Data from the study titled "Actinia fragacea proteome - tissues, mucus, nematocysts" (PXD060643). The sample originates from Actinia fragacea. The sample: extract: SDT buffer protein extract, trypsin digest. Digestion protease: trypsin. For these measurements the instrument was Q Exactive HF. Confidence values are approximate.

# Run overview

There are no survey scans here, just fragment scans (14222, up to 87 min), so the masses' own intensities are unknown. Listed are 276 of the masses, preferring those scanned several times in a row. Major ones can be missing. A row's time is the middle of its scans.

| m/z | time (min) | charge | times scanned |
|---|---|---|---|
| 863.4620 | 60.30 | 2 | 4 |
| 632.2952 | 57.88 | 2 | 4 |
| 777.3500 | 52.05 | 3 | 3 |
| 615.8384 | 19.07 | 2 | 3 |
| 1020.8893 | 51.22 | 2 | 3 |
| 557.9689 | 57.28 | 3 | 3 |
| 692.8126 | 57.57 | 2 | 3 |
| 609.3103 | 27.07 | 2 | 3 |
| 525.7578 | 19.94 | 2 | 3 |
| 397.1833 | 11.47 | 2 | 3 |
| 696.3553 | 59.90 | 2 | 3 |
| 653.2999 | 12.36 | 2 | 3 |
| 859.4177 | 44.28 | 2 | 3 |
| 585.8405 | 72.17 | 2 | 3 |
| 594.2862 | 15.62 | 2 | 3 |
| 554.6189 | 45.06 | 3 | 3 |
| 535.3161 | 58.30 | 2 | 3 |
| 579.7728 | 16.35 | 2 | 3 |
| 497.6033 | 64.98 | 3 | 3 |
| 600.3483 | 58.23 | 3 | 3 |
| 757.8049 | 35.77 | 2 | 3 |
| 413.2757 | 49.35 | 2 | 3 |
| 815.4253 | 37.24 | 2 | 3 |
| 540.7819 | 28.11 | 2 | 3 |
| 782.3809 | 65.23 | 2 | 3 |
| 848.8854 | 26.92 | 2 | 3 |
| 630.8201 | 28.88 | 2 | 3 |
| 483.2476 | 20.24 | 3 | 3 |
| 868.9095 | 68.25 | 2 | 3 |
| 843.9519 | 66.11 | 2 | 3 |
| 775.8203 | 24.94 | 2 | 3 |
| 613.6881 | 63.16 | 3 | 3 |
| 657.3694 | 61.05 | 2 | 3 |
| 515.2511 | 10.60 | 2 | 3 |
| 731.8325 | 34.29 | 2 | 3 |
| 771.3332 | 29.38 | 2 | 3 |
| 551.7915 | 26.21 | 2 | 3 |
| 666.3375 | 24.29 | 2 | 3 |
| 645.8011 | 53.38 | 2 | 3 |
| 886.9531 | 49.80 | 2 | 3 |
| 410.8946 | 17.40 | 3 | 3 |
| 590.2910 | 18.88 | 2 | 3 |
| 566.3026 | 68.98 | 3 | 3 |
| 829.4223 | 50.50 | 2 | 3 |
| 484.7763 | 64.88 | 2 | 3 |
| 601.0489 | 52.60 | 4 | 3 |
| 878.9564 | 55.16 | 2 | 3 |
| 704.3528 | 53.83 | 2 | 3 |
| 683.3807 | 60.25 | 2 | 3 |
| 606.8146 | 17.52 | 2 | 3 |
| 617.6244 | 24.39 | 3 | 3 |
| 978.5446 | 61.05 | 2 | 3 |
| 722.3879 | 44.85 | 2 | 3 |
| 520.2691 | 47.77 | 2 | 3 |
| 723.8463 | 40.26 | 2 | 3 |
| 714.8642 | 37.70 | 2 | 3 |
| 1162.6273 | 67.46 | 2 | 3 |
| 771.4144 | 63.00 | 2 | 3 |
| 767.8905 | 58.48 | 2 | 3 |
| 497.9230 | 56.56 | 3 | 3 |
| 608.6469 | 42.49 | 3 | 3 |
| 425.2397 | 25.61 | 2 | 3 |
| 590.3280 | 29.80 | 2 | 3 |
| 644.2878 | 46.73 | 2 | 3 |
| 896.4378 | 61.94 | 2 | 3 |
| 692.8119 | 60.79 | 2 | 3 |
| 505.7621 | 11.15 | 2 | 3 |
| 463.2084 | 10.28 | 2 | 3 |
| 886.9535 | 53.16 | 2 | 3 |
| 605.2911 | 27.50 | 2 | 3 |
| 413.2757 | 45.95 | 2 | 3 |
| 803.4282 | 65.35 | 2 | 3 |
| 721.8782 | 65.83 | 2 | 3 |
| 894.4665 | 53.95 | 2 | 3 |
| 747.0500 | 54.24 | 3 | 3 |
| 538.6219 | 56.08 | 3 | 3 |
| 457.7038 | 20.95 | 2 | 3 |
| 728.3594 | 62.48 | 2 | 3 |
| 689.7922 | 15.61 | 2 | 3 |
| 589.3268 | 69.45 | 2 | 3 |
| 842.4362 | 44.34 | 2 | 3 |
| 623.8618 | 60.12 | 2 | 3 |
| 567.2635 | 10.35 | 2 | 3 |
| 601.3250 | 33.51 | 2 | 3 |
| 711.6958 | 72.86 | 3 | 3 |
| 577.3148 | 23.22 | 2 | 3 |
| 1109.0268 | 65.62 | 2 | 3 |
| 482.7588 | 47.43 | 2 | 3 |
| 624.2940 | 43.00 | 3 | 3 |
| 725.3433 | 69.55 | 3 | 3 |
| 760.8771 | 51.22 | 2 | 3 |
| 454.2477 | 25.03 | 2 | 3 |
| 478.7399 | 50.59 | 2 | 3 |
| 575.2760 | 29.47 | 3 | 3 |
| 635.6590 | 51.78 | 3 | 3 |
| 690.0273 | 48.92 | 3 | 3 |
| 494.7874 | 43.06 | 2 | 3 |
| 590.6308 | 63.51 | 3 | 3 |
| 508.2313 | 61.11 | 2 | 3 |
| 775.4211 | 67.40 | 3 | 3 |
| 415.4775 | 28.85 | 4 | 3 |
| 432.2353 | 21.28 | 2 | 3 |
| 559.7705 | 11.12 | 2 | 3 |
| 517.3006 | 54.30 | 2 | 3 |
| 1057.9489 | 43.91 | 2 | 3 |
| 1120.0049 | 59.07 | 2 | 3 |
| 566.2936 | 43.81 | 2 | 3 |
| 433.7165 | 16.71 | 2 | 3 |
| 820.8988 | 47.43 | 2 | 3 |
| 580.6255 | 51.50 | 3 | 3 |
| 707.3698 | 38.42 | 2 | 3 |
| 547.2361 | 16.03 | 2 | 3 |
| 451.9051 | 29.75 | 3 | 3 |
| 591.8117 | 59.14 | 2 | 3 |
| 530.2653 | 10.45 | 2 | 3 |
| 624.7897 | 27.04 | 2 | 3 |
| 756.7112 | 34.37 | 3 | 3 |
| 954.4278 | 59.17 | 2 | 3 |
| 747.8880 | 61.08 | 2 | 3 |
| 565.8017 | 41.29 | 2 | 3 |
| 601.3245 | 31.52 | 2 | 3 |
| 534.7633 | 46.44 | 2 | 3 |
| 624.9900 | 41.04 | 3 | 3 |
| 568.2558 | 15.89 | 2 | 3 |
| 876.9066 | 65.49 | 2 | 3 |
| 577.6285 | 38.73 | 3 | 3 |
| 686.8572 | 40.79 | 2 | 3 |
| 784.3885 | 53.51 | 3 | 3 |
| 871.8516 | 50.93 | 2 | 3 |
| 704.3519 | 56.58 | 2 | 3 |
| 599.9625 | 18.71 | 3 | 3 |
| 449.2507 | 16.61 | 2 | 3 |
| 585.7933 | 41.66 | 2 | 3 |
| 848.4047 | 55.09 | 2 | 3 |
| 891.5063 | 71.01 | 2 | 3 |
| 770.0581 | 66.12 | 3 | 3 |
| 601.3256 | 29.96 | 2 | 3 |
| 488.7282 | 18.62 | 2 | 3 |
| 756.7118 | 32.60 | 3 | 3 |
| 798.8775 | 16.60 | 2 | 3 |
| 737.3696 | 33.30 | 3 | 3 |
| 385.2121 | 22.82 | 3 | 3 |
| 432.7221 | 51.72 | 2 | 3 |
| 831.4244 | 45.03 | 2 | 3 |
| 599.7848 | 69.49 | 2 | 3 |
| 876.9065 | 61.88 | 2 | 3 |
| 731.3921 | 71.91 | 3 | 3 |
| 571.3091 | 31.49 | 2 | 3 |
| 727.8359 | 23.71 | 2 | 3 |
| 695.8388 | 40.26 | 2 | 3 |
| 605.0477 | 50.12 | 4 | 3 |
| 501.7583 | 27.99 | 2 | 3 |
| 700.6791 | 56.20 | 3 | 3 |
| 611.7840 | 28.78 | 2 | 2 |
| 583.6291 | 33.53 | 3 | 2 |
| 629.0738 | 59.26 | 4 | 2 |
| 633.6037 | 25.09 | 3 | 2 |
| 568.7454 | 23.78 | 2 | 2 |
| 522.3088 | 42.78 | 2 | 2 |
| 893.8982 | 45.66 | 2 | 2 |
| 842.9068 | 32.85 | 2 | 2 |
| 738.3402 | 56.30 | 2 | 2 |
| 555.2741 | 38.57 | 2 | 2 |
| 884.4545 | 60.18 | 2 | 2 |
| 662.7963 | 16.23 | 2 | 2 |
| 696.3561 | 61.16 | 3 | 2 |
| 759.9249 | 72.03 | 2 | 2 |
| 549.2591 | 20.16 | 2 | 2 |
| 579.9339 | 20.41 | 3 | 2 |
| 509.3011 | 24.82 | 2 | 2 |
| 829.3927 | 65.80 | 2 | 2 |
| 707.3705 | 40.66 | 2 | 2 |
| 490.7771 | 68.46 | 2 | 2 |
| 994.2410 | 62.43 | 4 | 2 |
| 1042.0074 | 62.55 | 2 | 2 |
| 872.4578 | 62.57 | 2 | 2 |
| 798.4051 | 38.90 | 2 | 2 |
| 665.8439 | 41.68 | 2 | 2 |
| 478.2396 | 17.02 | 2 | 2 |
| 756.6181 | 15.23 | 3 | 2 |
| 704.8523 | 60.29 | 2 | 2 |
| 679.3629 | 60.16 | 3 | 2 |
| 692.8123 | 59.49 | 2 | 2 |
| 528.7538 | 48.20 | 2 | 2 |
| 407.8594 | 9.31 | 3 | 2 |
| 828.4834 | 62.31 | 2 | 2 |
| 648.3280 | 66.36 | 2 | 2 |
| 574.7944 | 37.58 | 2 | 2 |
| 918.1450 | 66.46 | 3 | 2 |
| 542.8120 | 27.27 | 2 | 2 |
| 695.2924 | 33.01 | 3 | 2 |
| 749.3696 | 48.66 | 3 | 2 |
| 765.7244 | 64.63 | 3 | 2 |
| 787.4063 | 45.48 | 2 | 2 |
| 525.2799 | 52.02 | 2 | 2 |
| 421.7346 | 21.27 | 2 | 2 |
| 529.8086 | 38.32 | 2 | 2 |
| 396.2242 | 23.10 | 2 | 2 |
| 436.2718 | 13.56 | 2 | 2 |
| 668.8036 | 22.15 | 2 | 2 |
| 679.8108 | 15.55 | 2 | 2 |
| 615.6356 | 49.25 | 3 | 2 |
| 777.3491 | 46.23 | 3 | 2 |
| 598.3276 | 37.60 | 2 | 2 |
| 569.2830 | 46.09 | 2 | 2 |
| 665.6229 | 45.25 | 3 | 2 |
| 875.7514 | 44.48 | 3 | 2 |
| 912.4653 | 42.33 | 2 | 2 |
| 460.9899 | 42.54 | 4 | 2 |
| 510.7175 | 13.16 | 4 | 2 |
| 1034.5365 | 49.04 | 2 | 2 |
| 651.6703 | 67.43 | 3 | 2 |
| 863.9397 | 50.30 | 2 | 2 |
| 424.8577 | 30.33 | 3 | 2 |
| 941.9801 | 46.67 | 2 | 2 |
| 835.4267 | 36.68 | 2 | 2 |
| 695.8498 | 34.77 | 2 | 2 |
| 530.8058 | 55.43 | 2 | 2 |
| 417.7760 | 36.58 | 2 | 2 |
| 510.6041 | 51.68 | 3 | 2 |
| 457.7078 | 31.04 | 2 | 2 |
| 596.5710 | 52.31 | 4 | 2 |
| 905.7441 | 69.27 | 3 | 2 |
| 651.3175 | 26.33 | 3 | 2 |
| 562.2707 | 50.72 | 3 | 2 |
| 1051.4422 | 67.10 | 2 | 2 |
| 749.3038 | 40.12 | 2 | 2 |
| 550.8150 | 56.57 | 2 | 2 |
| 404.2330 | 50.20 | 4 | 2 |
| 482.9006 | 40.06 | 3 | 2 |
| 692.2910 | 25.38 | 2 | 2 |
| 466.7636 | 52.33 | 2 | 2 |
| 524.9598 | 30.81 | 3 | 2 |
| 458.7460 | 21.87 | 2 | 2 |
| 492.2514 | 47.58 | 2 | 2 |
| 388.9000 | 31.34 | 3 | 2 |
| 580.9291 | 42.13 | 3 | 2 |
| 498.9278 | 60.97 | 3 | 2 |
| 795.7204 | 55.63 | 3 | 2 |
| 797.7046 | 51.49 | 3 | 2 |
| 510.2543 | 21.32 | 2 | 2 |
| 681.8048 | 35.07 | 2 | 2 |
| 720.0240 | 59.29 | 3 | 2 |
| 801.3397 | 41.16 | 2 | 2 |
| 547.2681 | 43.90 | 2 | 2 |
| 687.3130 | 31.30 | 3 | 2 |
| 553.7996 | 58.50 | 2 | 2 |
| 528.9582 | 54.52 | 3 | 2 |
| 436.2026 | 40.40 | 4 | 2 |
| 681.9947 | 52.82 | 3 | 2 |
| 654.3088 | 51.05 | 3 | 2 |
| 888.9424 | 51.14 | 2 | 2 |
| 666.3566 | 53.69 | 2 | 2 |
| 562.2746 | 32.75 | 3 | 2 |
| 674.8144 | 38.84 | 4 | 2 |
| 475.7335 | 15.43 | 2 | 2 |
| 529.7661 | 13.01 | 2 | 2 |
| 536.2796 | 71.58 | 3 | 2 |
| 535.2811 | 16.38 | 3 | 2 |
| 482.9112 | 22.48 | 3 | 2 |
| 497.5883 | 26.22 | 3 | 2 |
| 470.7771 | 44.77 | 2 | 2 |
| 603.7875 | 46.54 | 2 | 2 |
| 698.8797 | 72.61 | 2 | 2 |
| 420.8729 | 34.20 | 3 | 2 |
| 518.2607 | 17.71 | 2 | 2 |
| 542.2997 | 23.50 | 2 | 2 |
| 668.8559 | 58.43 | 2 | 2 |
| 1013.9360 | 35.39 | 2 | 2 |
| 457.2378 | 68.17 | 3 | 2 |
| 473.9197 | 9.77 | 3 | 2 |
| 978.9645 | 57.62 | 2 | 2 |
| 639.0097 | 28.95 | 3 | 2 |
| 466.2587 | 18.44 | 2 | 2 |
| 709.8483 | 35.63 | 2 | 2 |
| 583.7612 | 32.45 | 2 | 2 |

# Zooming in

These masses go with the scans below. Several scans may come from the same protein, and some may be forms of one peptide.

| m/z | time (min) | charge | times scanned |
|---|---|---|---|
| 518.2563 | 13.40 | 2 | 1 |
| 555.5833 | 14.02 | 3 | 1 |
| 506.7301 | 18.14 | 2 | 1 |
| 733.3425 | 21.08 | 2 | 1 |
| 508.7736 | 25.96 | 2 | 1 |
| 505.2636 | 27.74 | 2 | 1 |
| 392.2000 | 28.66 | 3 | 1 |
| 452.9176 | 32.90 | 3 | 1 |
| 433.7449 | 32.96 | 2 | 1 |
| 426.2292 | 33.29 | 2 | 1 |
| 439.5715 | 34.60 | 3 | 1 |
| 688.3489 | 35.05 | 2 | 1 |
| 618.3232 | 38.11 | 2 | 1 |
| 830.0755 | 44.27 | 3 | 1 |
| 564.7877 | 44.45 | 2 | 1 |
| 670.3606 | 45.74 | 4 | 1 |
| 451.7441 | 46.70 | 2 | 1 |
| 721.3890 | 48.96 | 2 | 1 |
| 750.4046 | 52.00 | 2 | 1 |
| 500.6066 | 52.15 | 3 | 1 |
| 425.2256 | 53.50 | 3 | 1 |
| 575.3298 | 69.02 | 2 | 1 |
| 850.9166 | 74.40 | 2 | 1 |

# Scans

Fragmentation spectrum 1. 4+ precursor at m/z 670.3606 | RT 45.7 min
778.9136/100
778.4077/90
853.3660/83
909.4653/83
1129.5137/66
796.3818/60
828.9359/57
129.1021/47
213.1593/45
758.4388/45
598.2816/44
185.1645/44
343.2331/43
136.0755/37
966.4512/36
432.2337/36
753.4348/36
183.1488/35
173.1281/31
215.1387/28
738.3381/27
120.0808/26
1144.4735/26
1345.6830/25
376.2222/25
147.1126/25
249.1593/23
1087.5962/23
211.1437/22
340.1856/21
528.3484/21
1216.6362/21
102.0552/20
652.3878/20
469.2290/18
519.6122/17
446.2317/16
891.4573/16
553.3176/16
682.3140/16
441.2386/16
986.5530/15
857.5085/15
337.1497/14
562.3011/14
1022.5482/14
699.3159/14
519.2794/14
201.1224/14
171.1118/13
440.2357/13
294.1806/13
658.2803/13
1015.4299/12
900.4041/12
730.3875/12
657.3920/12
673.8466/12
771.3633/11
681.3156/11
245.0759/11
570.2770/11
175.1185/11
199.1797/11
Fragment matches: 778.9136: y14++ isotope | 778.4077: y14++ | 909.4653: b9 | 796.3818: b8 | 828.9359: y15++ | 129.1021: y1-H2O | 758.4388: y7 | 598.2816: b6 | 343.2331: y3 | 1345.6830: y12 | 147.1126: y1 | 1087.5962: y10 | 340.1856: int PLE | 528.3484: y5 | 1216.6362: y11 | 102.0552: immonium E | 469.2290: int PLEE | 519.6122: y14+++ isotope | 446.2317: b9-H2O++ | 891.4573: b9-H2O | 986.5530: y9 | 857.5085: y8 | 562.3011: b11++ | 1022.5482: b10 | 699.3159: int PLEETE | 519.2794: y14+++ | 657.3920: y6 | 570.2770: int PLEET
Interpretation: KPEGDAPTIITPLEETEVTEGKPVK
Confidence: 0.99
Probable co-eluting peptide: ERNEELEDELTVLQHR (3+), giving 175.1185: y1 | 440.2357: y3 | 553.3176: y4 | 652.3878: y5 | 658.2803: b5 | 753.4348: y6 | 771.3633: b6 | 900.4041: b7 | 1015.4299: b8 | 1144.4735: b9

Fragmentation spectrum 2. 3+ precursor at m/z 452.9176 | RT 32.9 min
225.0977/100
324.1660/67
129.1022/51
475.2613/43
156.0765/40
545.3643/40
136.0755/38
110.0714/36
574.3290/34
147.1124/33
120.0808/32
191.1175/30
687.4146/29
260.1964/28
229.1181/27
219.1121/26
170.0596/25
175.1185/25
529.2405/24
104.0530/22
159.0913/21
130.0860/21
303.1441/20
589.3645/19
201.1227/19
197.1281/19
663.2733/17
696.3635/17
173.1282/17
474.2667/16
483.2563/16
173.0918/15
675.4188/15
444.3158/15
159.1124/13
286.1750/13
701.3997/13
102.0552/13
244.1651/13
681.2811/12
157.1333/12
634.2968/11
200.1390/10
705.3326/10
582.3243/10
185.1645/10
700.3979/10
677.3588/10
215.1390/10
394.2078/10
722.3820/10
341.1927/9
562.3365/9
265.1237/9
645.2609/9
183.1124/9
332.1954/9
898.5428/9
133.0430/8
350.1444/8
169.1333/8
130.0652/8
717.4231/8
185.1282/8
Fragment matches: 129.1022: y1-H2O | 545.3643: y5 | 110.0714: immonium H | 147.1124: y1 | 260.1964: y2 | 130.0860: y1-NH3 | 444.3158: y4 | 102.0552: a1 | 681.2811: b6-H2O
Interpretation: ETHETTITAIIK
Confidence: 0.90

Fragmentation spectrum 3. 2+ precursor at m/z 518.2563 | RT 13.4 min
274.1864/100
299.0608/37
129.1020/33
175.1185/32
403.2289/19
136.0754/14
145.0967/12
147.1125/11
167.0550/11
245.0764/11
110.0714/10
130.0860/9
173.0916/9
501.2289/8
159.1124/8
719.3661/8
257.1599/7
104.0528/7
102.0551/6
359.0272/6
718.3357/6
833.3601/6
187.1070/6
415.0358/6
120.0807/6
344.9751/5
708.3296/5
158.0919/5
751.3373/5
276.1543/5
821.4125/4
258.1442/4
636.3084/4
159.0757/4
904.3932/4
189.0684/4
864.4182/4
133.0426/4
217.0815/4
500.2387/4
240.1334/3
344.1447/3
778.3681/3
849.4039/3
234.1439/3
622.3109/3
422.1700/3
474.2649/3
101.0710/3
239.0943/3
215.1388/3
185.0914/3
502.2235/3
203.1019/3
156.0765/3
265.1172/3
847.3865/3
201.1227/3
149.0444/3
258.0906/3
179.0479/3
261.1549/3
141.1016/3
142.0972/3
Fragment matches: none
Interpretation: unidentified

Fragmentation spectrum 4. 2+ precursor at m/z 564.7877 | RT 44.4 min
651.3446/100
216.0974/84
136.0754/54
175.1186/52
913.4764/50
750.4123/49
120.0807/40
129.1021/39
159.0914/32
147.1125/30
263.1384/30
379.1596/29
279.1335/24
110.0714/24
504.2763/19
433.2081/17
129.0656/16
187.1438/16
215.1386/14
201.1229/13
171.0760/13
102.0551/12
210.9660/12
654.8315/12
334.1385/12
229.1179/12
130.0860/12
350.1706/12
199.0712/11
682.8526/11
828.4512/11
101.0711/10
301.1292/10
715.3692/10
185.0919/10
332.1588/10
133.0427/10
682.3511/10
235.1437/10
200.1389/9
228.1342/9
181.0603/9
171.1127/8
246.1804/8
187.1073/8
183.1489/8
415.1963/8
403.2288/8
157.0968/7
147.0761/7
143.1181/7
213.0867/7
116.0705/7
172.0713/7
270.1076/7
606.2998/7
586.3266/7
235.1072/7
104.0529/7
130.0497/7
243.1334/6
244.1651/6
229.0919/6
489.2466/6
Fragment matches: 651.3446: y5 | 216.0974: b2 | 136.0754: immonium Y | 175.1186: y1 | 913.4764: y7 | 750.4123: y6 | 120.0807: immonium F | 263.1384: int YV | 379.1596: b3 | 504.2763: y4 | 187.1438: int TI-CO | 215.1386: int TI | 201.1229: int ID-CO | 229.1179: int ID | 199.0712: b2-NH3 | 235.1437: int YV-CO | 403.2288: y3
Interpretation: TNYVFTIDR
Confidence: 0.99

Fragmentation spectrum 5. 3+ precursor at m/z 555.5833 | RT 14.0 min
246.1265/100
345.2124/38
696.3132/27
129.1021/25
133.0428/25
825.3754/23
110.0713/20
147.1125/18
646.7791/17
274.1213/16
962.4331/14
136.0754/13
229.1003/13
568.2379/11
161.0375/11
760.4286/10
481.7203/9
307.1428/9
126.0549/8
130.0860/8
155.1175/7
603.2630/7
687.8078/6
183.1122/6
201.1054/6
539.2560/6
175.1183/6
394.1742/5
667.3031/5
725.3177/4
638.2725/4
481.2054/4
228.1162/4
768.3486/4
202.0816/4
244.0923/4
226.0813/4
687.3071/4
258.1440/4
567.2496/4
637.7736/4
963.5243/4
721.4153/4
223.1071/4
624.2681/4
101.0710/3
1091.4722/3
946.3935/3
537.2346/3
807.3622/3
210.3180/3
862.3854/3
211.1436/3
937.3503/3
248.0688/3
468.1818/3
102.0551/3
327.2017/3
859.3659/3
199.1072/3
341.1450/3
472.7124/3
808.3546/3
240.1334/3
Fragment matches: 246.1265: a2 | 696.3132: y13++ | 129.1021: y1-H2O | 133.0428: a1 | 825.3754: y8 | 110.0713: immonium H | 147.1125: y1 | 646.7791: y12++ | 274.1213: b2 | 962.4331: y9 | 568.2379: y5 | 481.7203: y9++ | 307.1428: y2 | 130.0860: y1-NH3 | 603.2630: y11++ | 394.1742: y3 | 667.3031: y6 | 638.2725: y12-H2O++ isotope | 481.2054: y4 | 768.3486: y7 | 202.0816: int SN | 244.0923: int NE | 226.0813: int NE-H2O | 687.3071: y13-H2O++ | 258.1440: int GTV | 637.7736: y12-H2O++ | 1091.4722: y10 | 537.2346: y10-H2O++ | 807.3622: y8-H2O | 248.0688: int SC[+57.0215] | 468.1818: int SNEH | 102.0551: immonium E | 472.7124: y9-H2O++ | 808.3546: y8-NH3 | 240.1334: int GTV-H2O
Interpretation: C[+57.0215]IVSNEHGTVSSSC[+57.0215]K
Confidence: 0.99

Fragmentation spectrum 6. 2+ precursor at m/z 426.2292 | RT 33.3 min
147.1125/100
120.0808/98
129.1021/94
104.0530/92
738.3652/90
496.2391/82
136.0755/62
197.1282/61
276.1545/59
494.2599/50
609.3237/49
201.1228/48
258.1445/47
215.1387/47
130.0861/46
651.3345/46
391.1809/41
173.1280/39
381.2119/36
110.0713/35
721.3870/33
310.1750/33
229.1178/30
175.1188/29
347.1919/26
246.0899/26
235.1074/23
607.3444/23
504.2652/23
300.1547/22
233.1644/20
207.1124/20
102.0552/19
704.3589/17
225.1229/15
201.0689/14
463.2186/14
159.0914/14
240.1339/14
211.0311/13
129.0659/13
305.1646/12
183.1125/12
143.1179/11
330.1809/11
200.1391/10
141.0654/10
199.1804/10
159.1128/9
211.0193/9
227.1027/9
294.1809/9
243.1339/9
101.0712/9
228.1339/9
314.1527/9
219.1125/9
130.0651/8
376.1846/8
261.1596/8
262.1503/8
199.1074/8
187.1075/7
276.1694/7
Fragment matches: 147.1125: y1 | 120.0808: immonium F | 129.1021: y1-H2O | 738.3652: y6 | 276.1545: y2 | 201.1228: b2 | 258.1445: y2-H2O | 130.0861: y1-NH3 | 651.3345: y5 | 391.1809: y3 | 173.1280: a2 | 504.2652: y4 | 102.0552: immonium E | 463.2186: int SFID | 183.1125: b2-H2O | 330.1809: b3-H2O | 376.1846: int FID
Interpretation: ISFIDEK
Confidence: 0.99

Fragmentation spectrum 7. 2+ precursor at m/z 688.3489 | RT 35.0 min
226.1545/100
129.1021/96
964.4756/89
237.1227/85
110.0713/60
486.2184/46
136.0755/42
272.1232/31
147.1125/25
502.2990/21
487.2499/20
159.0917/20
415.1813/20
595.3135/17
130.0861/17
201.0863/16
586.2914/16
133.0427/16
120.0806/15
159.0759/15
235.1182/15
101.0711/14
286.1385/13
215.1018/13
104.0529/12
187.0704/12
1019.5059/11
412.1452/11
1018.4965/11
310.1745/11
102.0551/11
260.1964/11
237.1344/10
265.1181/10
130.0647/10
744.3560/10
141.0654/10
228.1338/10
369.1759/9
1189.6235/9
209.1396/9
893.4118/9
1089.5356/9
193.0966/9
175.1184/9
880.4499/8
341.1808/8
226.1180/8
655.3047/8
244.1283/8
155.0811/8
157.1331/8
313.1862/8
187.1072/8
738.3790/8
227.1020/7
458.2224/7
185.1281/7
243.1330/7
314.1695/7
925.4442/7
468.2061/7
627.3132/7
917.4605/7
Fragment matches: 129.1021: y1-H2O | 964.4756: y7 | 136.0755: immonium Y | 147.1125: y1 | 159.0917: immonium W | 595.3135: y9++ | 130.0861: y1-NH3 | 159.0759: a2 | 187.0704: b2 | 310.1745: y2 | 102.0551: immonium E | 1189.6235: y9 | 655.3047: int PEIEW | 738.3790: y5
Interpretation: GEPKPEIEWYK
Confidence: 0.99

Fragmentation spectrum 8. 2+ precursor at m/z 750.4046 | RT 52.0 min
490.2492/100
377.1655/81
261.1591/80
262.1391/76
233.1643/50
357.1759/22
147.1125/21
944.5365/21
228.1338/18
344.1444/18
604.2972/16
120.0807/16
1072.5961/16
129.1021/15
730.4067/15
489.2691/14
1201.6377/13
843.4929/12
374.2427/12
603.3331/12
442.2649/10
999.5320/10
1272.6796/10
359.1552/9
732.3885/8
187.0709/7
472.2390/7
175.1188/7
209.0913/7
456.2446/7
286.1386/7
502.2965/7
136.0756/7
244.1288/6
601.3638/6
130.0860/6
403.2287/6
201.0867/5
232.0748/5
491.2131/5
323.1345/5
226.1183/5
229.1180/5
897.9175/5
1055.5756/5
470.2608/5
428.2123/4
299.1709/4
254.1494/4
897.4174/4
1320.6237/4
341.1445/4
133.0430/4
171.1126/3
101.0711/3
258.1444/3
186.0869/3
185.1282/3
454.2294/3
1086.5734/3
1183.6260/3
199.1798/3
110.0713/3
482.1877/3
Fragment matches: 944.5365: y8 | 228.1338: b3 | 1072.5961: y9 | 730.4067: y6 | 1201.6377: y10 | 843.4929: y7 | 1272.6796: y11 | 175.1188: y1 | 502.2965: y4 | 601.3638: y5 | 403.2287: y3 | 1055.5756: y9-NH3 | 428.2123: b5 | 299.1709: b4 | 101.0711: a2 | 1183.6260: y10-H2O
Interpretation: AGVAEQTIEVVVER
Confidence: 0.99

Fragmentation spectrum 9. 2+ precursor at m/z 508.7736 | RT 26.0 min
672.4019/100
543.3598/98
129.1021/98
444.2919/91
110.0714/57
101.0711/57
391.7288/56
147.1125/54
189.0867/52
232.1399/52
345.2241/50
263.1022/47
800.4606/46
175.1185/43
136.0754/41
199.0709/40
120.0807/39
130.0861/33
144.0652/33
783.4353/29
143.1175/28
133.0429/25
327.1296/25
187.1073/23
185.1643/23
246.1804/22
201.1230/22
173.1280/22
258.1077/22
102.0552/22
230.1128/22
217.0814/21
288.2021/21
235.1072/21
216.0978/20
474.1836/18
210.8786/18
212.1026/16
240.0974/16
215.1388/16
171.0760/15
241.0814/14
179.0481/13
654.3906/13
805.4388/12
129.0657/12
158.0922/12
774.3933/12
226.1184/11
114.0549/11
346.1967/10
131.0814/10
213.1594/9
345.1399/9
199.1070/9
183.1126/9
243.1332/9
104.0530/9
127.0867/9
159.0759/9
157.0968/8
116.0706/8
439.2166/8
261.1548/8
Fragment matches: 672.4019: y6 | 543.3598: y5 | 444.2919: y4 | 101.0711: immonium Q | 391.7288: y7-H2O++ | 189.0867: a2 | 232.1399: y2 | 345.2241: y3 | 800.4606: y7 | 175.1185: y1 | 199.0709: b2-H2O | 783.4353: y7-NH3 | 327.1296: b3-H2O | 185.1643: int VI-CO | 258.1077: int QE | 102.0552: immonium E | 230.1128: int TQ | 217.0814: b2 | 474.1836: b4 | 212.1026: int TQ-H2O | 240.0974: int QE-H2O | 654.3906: y6-H2O | 158.0922: y1-NH3 | 213.1594: int VI | 345.1399: b3
Interpretation: DTQEVVIGR
Confidence: 0.99

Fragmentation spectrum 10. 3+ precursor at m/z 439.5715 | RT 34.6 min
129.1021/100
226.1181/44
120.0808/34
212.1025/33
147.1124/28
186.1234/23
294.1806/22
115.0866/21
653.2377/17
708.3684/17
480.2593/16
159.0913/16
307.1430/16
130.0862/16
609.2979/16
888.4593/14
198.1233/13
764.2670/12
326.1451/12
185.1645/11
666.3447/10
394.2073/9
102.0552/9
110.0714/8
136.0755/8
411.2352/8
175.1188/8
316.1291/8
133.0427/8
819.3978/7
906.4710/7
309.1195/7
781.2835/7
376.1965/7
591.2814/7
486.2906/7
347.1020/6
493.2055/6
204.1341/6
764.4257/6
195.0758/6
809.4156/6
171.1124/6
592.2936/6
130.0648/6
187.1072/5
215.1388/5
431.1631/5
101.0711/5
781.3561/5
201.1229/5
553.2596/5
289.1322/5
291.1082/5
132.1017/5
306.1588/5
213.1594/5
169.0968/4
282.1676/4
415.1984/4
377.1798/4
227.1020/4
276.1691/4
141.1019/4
Fragment matches: 129.1021: y1-H2O | 120.0808: immonium F | 147.1124: y1 | 186.1234: b2 | 294.1806: y2 | 708.3684: y5 | 480.2593: y3 | 159.0913: immonium W | 130.0862: y1-NH3 | 609.2979: y4 | 888.4593: y7-H2O | 394.2073: b4-NH3 | 102.0552: immonium E | 411.2352: b4 | 906.4710: y7 | 809.4156: y6 | 101.0711: immonium Q | 169.0968: b2-NH3 | 415.1984: int VEW | 276.1691: y2-H2O
Interpretation: GKPQPTVEWFK
Confidence: 0.99

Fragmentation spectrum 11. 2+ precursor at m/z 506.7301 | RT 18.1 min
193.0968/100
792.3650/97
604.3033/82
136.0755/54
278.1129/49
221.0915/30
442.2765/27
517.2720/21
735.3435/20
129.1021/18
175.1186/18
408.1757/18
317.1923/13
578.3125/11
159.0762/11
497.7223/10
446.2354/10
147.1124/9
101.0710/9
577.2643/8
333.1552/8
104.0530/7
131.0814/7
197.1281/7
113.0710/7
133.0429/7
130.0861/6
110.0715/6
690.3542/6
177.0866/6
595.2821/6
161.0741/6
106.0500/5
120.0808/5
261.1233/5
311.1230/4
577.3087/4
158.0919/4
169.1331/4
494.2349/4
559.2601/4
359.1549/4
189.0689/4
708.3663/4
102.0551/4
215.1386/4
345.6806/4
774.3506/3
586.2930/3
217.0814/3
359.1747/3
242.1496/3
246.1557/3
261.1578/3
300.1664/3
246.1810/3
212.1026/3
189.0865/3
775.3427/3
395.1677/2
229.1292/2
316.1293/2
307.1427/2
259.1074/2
Fragment matches: 193.0968: a2 | 792.3650: y8 | 604.3033: y6 | 136.0755: immonium Y | 278.1129: b3 | 221.0915: b2 | 517.2720: y5 | 735.3435: y7 | 175.1186: y1 | 317.1923: y3 | 159.0762: int SA | 497.7223: p-H2O++ | 446.2354: y4 | 104.0530: immonium M | 131.0814: int SA-CO | 161.0741: int GM-CO | 158.0919: y1-NH3 | 359.1549: int SAEA | 189.0689: int GM | 102.0551: immonium E | 774.3506: y8-H2O | 586.2930: y6-H2O | 246.1557: y2 | 300.1664: y3-NH3 | 775.3427: y8-NH3 | 229.1292: y2-NH3
Interpretation: GYGMSAEAAR
Confidence: 0.99

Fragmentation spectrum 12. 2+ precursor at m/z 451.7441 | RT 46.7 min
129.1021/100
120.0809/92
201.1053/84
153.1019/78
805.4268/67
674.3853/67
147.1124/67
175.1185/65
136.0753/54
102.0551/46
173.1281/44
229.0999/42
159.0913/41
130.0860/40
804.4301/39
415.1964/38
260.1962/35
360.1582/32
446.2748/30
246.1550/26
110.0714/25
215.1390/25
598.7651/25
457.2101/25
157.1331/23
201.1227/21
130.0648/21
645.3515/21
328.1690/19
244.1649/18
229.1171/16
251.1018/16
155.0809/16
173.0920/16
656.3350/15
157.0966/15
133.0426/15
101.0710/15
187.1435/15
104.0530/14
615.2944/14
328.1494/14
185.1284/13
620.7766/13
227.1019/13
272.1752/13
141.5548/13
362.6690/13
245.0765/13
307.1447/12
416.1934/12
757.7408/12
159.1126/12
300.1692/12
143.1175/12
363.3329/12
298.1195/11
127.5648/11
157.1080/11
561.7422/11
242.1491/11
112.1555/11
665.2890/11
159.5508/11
Fragment matches: 129.1021: y1-H2O | 201.1053: a2 | 805.4268: y6 | 674.3853: y5 | 147.1124: y1 | 102.0551: immonium E | 229.0999: b2 | 159.0913: immonium W | 130.0860: y1-NH3 | 415.1964: int VEW | 260.1962: y2 | 360.1582: int MVE | 446.2748: y3 | 457.2101: b4 | 328.1690: b3 | 104.0530: immonium M
Interpretation: PMVEWLK
Confidence: 0.99

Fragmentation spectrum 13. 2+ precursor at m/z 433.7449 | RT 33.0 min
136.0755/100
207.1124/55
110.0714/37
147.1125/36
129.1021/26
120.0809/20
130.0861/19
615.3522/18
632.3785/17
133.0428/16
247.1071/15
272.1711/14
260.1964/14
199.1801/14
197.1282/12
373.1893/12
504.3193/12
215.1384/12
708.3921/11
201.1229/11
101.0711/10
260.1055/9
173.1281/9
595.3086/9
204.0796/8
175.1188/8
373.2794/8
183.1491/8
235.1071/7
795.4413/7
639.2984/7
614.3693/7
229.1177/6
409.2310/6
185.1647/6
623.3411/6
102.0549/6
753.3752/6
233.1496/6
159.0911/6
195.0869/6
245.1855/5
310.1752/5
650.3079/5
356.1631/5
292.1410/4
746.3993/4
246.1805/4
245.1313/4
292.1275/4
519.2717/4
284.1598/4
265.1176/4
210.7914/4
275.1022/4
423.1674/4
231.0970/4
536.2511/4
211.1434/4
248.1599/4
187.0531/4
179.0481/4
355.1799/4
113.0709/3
Fragment matches: 136.0755: immonium Y | 207.1124: a2 | 147.1125: y1 | 129.1021: y1-H2O | 130.0861: y1-NH3 | 615.3522: y5-NH3 | 632.3785: y5 | 260.1964: y2 | 373.1893: int QML | 504.3193: y4 | 101.0711: immonium Q | 260.1055: int QM | 373.2794: y3 | 235.1071: b2 | 795.4413: y6 | 245.1313: int ML | 292.1275: int YQ | 423.1674: int YQM | 536.2511: int YQML
Interpretation: AYQMLIK
Confidence: 0.99

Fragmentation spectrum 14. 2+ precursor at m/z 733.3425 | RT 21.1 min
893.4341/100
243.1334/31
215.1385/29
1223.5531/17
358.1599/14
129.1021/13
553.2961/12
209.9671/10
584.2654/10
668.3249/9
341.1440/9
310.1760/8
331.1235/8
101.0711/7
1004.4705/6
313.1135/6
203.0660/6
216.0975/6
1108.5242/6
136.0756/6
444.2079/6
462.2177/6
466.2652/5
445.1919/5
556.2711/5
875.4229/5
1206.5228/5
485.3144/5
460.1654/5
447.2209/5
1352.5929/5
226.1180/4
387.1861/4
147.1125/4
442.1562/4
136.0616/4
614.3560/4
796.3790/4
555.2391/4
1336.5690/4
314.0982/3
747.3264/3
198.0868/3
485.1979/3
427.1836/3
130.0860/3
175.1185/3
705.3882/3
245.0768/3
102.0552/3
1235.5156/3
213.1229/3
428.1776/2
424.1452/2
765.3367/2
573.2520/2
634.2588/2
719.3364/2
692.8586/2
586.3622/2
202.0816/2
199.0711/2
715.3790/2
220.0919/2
Fragment matches: 893.4341: y8 | 243.1334: b2 | 215.1385: a2 | 1223.5531: y11 | 358.1599: b3 | 129.1021: y1-H2O | 553.2961: y5 | 584.2654: int PQDSGV | 668.3249: y6 | 341.1440: int PQD | 310.1760: y2 | 331.1235: int DSQ | 101.0711: immonium Q | 1004.4705: y9-NH3 | 313.1135: int DSQ-H2O | 203.0660: int DS | 216.0975: int SQ | 1108.5242: y10 | 136.0756: immonium Y | 466.2652: y4 | 445.1919: b4 | 875.4229: y8-H2O | 1206.5228: y11-NH3 | 460.1654: int EDSQ | 447.2209: y8++ | 1352.5929: y12 | 226.1180: int QP | 147.1125: y1 | 796.3790: y7 | 555.2391: b5-H2O | 198.0868: int SQ-H2O | 485.1979: int PQDSG | 427.1836: b4-H2O | 130.0860: y1-NH3 | 245.0768: int ED | 102.0552: immonium E | 428.1776: int DSQP | 573.2520: b5
Interpretation: IEDSQPQDSGVYK
Confidence: 0.99

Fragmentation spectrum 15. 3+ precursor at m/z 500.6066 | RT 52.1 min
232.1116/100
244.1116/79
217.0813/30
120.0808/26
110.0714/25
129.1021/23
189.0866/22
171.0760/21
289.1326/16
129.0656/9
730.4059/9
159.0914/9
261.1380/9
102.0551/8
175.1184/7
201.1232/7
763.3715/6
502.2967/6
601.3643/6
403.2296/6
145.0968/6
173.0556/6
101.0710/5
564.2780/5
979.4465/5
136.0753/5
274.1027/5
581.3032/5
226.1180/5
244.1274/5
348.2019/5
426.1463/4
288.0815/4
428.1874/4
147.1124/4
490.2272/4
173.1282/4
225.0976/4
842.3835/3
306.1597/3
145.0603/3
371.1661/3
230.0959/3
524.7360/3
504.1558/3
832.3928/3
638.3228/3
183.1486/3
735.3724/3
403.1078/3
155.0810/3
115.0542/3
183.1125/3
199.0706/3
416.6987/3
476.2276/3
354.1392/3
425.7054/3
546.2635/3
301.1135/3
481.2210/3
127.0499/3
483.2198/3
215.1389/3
The same neutral mass as scan 8, at another charge and at about the same time. The peaks in common include scan 8's y1, y3, y4, y5 and y6.
Fragment matches: 129.0656: b2 | 730.4059: y6 | 102.0551: immonium E | 175.1184: y1 | 502.2967: y4 | 601.3643: y5 | 403.2296: y3 | 101.0710: a2
Interpretation: AGVAEQTIEVVVER
Confidence: 0.90

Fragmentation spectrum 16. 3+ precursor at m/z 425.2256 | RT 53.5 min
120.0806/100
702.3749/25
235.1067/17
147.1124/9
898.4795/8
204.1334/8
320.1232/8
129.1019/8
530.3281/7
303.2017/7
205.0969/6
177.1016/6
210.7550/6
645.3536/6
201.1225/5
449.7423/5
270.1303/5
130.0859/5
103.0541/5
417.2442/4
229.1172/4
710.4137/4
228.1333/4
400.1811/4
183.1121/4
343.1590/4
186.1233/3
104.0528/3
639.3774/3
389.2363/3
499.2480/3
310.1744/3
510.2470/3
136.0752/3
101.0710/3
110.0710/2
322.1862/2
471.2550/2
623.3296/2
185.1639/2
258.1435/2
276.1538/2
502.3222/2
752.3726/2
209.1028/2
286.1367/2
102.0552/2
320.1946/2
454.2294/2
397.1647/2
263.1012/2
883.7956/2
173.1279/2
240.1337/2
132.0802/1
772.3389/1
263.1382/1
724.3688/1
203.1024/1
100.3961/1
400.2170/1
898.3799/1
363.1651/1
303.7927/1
Fragment matches: 120.0806: immonium F | 235.1067: int DF-CO | 147.1124: y1 | 898.4795: y8 | 320.1232: int DFG | 129.1019: y1-H2O | 205.0969: int FG | 177.1016: int FG-CO | 201.1225: a2 | 449.7423: y8++ | 130.0859: y1-NH3 | 229.1172: b2 | 710.4137: y6 | 104.0528: immonium M | 639.3774: y5 | 389.2363: y3 | 110.0710: immonium H | 322.1862: int AHI | 258.1435: y2-H2O | 276.1538: y2 | 502.3222: y4 | 209.1028: int AH | 102.0552: immonium E | 320.1946: y5++ | 397.1647: int GMAH | 263.1012: int DF | 772.3389: b7
Interpretation: IDFGMAHILEK
Confidence: 0.99

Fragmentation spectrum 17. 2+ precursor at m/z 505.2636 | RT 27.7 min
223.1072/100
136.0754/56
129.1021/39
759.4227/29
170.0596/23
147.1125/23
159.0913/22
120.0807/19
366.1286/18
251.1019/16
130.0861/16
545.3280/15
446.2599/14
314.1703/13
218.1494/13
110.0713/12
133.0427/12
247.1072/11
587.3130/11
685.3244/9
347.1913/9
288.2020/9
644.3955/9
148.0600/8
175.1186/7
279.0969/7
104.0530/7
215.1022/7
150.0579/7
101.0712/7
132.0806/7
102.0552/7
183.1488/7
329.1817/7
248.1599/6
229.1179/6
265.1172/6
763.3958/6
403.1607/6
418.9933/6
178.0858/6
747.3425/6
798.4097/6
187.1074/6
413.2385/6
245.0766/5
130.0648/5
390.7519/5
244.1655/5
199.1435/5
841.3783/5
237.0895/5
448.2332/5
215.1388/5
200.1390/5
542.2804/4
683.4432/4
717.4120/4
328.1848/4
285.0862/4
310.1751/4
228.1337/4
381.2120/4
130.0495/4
Fragment matches: 223.1072: a2 | 136.0754: immonium Y | 129.1021: y1-H2O | 759.4227: y7 | 147.1125: y1 | 366.1286: b3 | 251.1019: b2 | 130.0861: y1-NH3 | 545.3280: y5 | 446.2599: y4 | 314.1703: int DVV | 218.1494: y2 | 347.1913: y3 | 644.3955: y6 | 279.0969: int YD | 215.1022: int DV | 102.0552: immonium E | 329.1817: y3-H2O | 229.1179: int VE | 187.1074: int DV-CO | 413.2385: int DVVV | 199.1435: int VV | 200.1390: y2-H2O | 328.1848: int VVE | 310.1751: int VVE-H2O
Interpretation: SYDVVVEAK
Confidence: 0.99

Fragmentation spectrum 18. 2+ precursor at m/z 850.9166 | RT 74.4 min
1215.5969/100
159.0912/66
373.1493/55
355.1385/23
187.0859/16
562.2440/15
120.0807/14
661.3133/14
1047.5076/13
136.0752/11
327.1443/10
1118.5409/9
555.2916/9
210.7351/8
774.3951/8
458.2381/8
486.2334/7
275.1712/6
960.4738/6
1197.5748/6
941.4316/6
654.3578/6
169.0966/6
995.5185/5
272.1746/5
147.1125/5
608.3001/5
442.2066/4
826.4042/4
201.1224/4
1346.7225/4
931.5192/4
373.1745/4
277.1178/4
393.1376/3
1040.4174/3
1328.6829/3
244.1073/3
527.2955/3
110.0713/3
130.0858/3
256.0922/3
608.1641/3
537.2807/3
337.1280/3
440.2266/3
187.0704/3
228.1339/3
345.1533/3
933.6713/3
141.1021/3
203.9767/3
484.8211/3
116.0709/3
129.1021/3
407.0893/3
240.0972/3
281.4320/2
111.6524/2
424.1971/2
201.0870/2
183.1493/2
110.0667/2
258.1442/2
Fragment matches: 1215.5969: y11 | 159.0912: immonium W | 373.1493: b3 | 355.1385: b3-H2O | 562.2440: y5 | 661.3133: y6 | 1047.5076: y9 | 1118.5409: y10 | 555.2916: int PASWL | 774.3951: y7 | 458.2381: a4 | 486.2334: b4 | 275.1712: y2 | 960.4738: y8 | 1197.5748: y11-H2O | 654.3578: int PASWLV | 169.0966: int PA | 147.1125: y1 | 608.3001: y11++ | 442.2066: int PASW | 373.1745: y3-NH3 | 1328.6829: y12 | 244.1073: int GW | 130.0858: y1-NH3 | 187.0704: b2 | 345.1533: a3 | 141.1021: int PA-CO | 129.1021: y1-H2O | 258.1442: y2-NH3
Interpretation: EGWIPASWLVGDDQK
Confidence: 0.99

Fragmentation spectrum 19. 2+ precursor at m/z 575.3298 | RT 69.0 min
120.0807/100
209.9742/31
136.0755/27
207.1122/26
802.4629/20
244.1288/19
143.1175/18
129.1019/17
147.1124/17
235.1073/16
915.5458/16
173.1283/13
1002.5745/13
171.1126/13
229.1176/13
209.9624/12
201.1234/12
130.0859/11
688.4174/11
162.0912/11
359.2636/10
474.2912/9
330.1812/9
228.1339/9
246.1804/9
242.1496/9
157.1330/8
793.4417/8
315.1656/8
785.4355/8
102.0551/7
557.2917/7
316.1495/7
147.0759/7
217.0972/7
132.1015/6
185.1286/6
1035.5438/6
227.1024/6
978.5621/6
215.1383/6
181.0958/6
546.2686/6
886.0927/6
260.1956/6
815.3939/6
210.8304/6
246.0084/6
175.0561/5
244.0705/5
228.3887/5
Fragment matches: 120.0807: immonium F | 207.1122: a2 | 802.4629: y7 | 129.1019: y1-H2O | 147.1124: y1 | 235.1073: b2 | 915.5458: y8 | 173.1283: int SL-CO | 1002.5745: y9 | 229.1176: int DL | 201.1234: int SL | 130.0859: y1-NH3 | 688.4174: y6 | 359.2636: y3 | 474.2912: y4 | 330.1812: b3-H2O | 228.1339: int LN | 246.1804: y2 | 315.1656: int SLN | 785.4355: y7-NH3 | 217.0972: b2-H2O | 215.1383: int IT
Interpretation: FSLNITDLVK
Confidence: 0.99

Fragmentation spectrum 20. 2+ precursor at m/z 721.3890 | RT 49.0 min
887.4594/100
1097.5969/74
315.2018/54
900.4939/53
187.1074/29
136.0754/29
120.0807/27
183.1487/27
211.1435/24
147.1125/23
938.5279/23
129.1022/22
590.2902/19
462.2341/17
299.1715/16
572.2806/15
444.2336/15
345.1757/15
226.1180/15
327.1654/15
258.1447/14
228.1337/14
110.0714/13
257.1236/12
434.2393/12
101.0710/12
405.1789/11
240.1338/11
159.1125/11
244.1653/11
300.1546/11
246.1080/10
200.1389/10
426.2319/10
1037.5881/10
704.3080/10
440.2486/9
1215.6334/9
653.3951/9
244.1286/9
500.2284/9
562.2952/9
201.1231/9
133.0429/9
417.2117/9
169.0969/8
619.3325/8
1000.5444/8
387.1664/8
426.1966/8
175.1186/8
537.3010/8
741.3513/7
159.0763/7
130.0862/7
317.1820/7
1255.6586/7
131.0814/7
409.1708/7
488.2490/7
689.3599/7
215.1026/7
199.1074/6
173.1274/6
Fragment matches: 887.4594: y7 | 1097.5969: y9 | 187.1074: b2 | 183.1487: int PL-CO | 211.1435: int PL | 147.1125: y1 | 129.1022: y1-H2O | 590.2902: y4 | 462.2341: y3 | 572.2806: y4-H2O | 444.2336: y7++ | 345.1757: b4 | 226.1180: b3-H2O | 327.1654: b4-H2O | 258.1447: y2-H2O | 228.1337: int VQ | 101.0710: immonium Q | 159.1125: a2 | 246.1080: int SGT | 200.1389: int VQ-CO | 426.2319: int PTVQ | 244.1286: b3 | 201.1231: int TV | 169.0969: b2-H2O | 619.3325: y11-H2O++ | 1000.5444: y8 | 537.3010: b6-H2O | 741.3513: int PTVQWE | 159.0763: int GT | 130.0862: y1-NH3 | 317.1820: a4 | 1255.6586: y11 | 131.0814: int GT-CO | 689.3599: y5 | 199.1074: int TP | 173.1274: int TV-CO
Interpretation: VSGTPLPTVQWEK
Confidence: 0.99

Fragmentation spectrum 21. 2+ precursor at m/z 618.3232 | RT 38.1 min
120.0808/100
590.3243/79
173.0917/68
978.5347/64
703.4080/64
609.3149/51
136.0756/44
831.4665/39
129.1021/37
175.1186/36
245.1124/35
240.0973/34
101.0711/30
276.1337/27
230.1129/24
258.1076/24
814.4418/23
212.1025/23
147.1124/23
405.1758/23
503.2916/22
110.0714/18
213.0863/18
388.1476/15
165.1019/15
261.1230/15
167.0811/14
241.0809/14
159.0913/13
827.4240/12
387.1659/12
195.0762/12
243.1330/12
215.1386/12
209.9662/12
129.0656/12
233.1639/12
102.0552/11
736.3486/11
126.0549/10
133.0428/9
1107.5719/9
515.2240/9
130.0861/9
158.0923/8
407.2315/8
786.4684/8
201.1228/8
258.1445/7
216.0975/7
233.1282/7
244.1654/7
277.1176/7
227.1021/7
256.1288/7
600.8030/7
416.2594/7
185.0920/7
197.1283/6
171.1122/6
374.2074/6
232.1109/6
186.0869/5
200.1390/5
Fragment matches: 120.0808: immonium F | 590.3243: y5 | 978.5347: y8 | 703.4080: y6 | 609.3149: p-H2O++ | 831.4665: y7 | 175.1186: y1 | 240.0973: b2-H2O | 101.0711: a1 | 276.1337: int FQ | 230.1129: a2 | 258.1076: b2 | 814.4418: y7-NH3 | 405.1758: b3 | 503.2916: y4 | 388.1476: b3-NH3 | 241.0809: b2-NH3 | 387.1659: b3-H2O | 102.0552: immonium E | 1107.5719: y9 | 515.2240: b4-H2O | 158.0923: y1-NH3 | 407.2315: y7-H2O++ | 201.1228: int LS | 216.0975: int SQ | 277.1176: int EF | 416.2594: y3
Interpretation: QEFQLSSQIR
Confidence: 0.99

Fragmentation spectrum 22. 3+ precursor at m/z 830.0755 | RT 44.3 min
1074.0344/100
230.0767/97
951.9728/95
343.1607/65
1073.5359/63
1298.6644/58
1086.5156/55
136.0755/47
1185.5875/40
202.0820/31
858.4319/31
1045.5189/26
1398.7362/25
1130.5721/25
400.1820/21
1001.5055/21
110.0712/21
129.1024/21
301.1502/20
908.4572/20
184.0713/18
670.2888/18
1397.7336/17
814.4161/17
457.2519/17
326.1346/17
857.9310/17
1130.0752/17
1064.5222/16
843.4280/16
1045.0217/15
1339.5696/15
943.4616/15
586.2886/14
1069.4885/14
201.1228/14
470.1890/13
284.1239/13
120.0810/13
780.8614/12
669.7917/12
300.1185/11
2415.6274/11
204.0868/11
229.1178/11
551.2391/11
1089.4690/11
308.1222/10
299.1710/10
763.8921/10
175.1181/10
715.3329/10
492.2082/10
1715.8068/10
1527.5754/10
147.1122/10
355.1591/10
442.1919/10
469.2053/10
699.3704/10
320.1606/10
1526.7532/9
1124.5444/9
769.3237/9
Fragment matches: 1074.0344: y21++ isotope | 230.0767: b2 | 951.9728: b18++ | 343.1607: b3 | 1073.5359: y21++ | 1298.6644: y12 | 1086.5156: y10 | 1185.5875: y11 | 202.0820: a2 | 858.4319: y16++ isotope | 1045.5189: y20++ isotope | 1398.7362: y13 isotope | 1130.5721: y22++ isotope | 400.1820: b4 | 1001.5055: y19++ | 908.4572: y17++ | 1397.7336: y13 | 814.4161: y15++ | 457.2519: y5 | 326.1346: b3-NH3 | 857.9310: y16++ | 1130.0752: y22++ | 1064.5222: y21-H2O++ | 843.4280: y8 | 1045.0217: y20++ | 943.4616: b18-NH3++ | 1069.4885: y10-NH3 | 201.1228: int DL-CO | 470.1890: b5-NH3 | 229.1178: int DL | 763.8921: y14++ | 175.1181: y1 | 715.3329: y7 | 469.2053: b5-H2O | 699.3704: y13++
Interpretation: NDLGSVSTSTEVLVNEKEEGAGPR
Confidence: 0.99

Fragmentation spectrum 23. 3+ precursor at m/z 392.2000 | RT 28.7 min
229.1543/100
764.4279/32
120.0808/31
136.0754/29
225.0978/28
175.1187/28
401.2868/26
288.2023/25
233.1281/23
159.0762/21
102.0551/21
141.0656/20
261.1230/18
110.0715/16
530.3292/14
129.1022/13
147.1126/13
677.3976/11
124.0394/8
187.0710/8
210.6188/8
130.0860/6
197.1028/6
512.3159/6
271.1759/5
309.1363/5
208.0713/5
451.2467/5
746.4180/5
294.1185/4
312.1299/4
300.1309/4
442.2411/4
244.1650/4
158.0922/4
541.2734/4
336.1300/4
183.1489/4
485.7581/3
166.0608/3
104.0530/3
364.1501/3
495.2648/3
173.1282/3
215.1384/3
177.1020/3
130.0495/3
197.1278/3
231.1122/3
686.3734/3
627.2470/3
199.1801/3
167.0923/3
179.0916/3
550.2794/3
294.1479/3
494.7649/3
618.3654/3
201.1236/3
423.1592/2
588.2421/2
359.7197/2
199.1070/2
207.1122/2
Fragment matches: 764.4279: y6 | 120.0808: immonium F | 175.1187: y1 | 401.2868: y3 | 288.2023: y2 | 159.0762: a2 | 102.0551: immonium E | 110.0715: immonium H | 530.3292: y4 | 677.3976: y5 | 187.0710: b2 | 512.3159: y4-H2O | 271.1759: y2-NH3 | 451.2467: y7++ | 746.4180: y6-H2O | 294.1185: int SHS-H2O | 312.1299: int SHS | 442.2411: y7-H2O++ | 158.0922: y1-NH3 | 485.7581: y8-H2O++ | 364.1501: int SFE | 627.2470: b6-H2O | 550.2794: y9-H2O++ | 494.7649: y8++
Interpretation: GESHSFEILR
Confidence: 0.99

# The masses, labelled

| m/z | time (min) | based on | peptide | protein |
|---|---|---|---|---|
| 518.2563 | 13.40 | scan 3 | not assigned | - |
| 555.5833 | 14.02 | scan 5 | C[+57.0215]IVSNEHGTVSSSC[+57.0215]K | Titin-like isoform X3 (A0A6P8HDK5) |
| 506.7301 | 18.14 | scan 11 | GYGMSAEAAR | Myophilin-like (A0A6P8HDH6) |
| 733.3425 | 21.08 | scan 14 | IEDSQPQDSGVYK | Titin-like isoform X3 (A0A6P8HDK5) |
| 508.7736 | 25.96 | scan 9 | DTQEVVIGR | Titin-like isoform X3 (A0A6P8HDK5) |
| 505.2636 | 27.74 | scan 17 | SYDVVVEAK | Titin-like isoform X3 (A0A6P8HDK5) |
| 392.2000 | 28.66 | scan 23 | GESHSFEILR | Titin-like isoform X3 (A0A6P8HDK5) |
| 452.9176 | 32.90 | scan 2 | ETHETTITAIIK | Titin-like isoform X3 (A0A6P8HDK5) |
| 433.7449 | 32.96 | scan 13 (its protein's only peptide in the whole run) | AYQMLIK | Uncharacterized protein LOC116300953 (A0A6P8IGD2) (rests on one peptide) |
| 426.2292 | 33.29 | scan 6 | ISFIDEK | Uncharacterized protein LOC116293538 isoform X1 (A0A6P8HKE0) |
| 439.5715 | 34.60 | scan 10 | GKPQPTVEWFK | Titin-like isoform X3 (A0A6P8HDK5) |
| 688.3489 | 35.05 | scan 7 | GEPKPEIEWYK | Titin-like isoform X3 (A0A6P8HDK5) |
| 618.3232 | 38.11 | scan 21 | QEFQLSSQIR | Titin-like isoform X3 (A0A6P8HDK5) |
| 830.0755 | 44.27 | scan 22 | NDLGSVSTSTEVLVNEKEEGAGPR | Titin-like isoform X3 (A0A6P8HDK5) |
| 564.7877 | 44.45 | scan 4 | TNYVFTIDR | Uncharacterized protein LOC116293538 isoform X1 (A0A6P8HKE0) |
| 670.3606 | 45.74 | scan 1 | KPEGDAPTIITPLEETEVTEGKPVK | Titin-like isoform X3 (A0A6P8HDK5) |
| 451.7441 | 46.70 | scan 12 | PMVEWLK | Titin-like isoform X3 (A0A6P8HDK5) |
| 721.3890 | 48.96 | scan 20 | VSGTPLPTVQWEK | Titin-like isoform X3 (A0A6P8HDK5) |
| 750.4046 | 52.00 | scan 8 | AGVAEQTIEVVVER | Titin-like isoform X3 (A0A6P8HDK5) |
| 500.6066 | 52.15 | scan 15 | AGVAEQTIEVVVER | Titin-like isoform X3 (A0A6P8HDK5) |
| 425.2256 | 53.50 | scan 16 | IDFGMAHILEK | Titin-like isoform X3 (A0A6P8HDK5) |
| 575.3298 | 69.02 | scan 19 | FSLNITDLVK | Titin-like isoform X3 (A0A6P8HDK5) |
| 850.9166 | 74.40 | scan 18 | EGWIPASWLVGDDQK | Titin-like isoform X3 (A0A6P8HDK5) |

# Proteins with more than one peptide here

- Scans 1, 2, 5, 7, 8, 9, 10, 12, 14, 15, 16, 17, 18, 19, 20, 21, 22 and 23: 17 peptides of Titin-like isoform X3 (LOC116288075, A0A6P8HDK5, Actinia tenebrosa). These scans cover residues 5389-5401, 5512-5545, 5845-5855, 6797-6807, 7837-7850, 8225-8248, 8382-8394, 8431-8445, 8603-8612, 9075-9086, 10584-10593, 11244-11250, 13580-13588, 13615-13639 and 14025-14035 of its 15255 residues.
- Scans 4 and 6: 2 peptides of Uncharacterized protein LOC116293538 isoform X1 (LOC116293538, A0A6P8HKE0, Actinia tenebrosa). These scans cover residues 289-295 and 2787-2795 of its 4574 residues.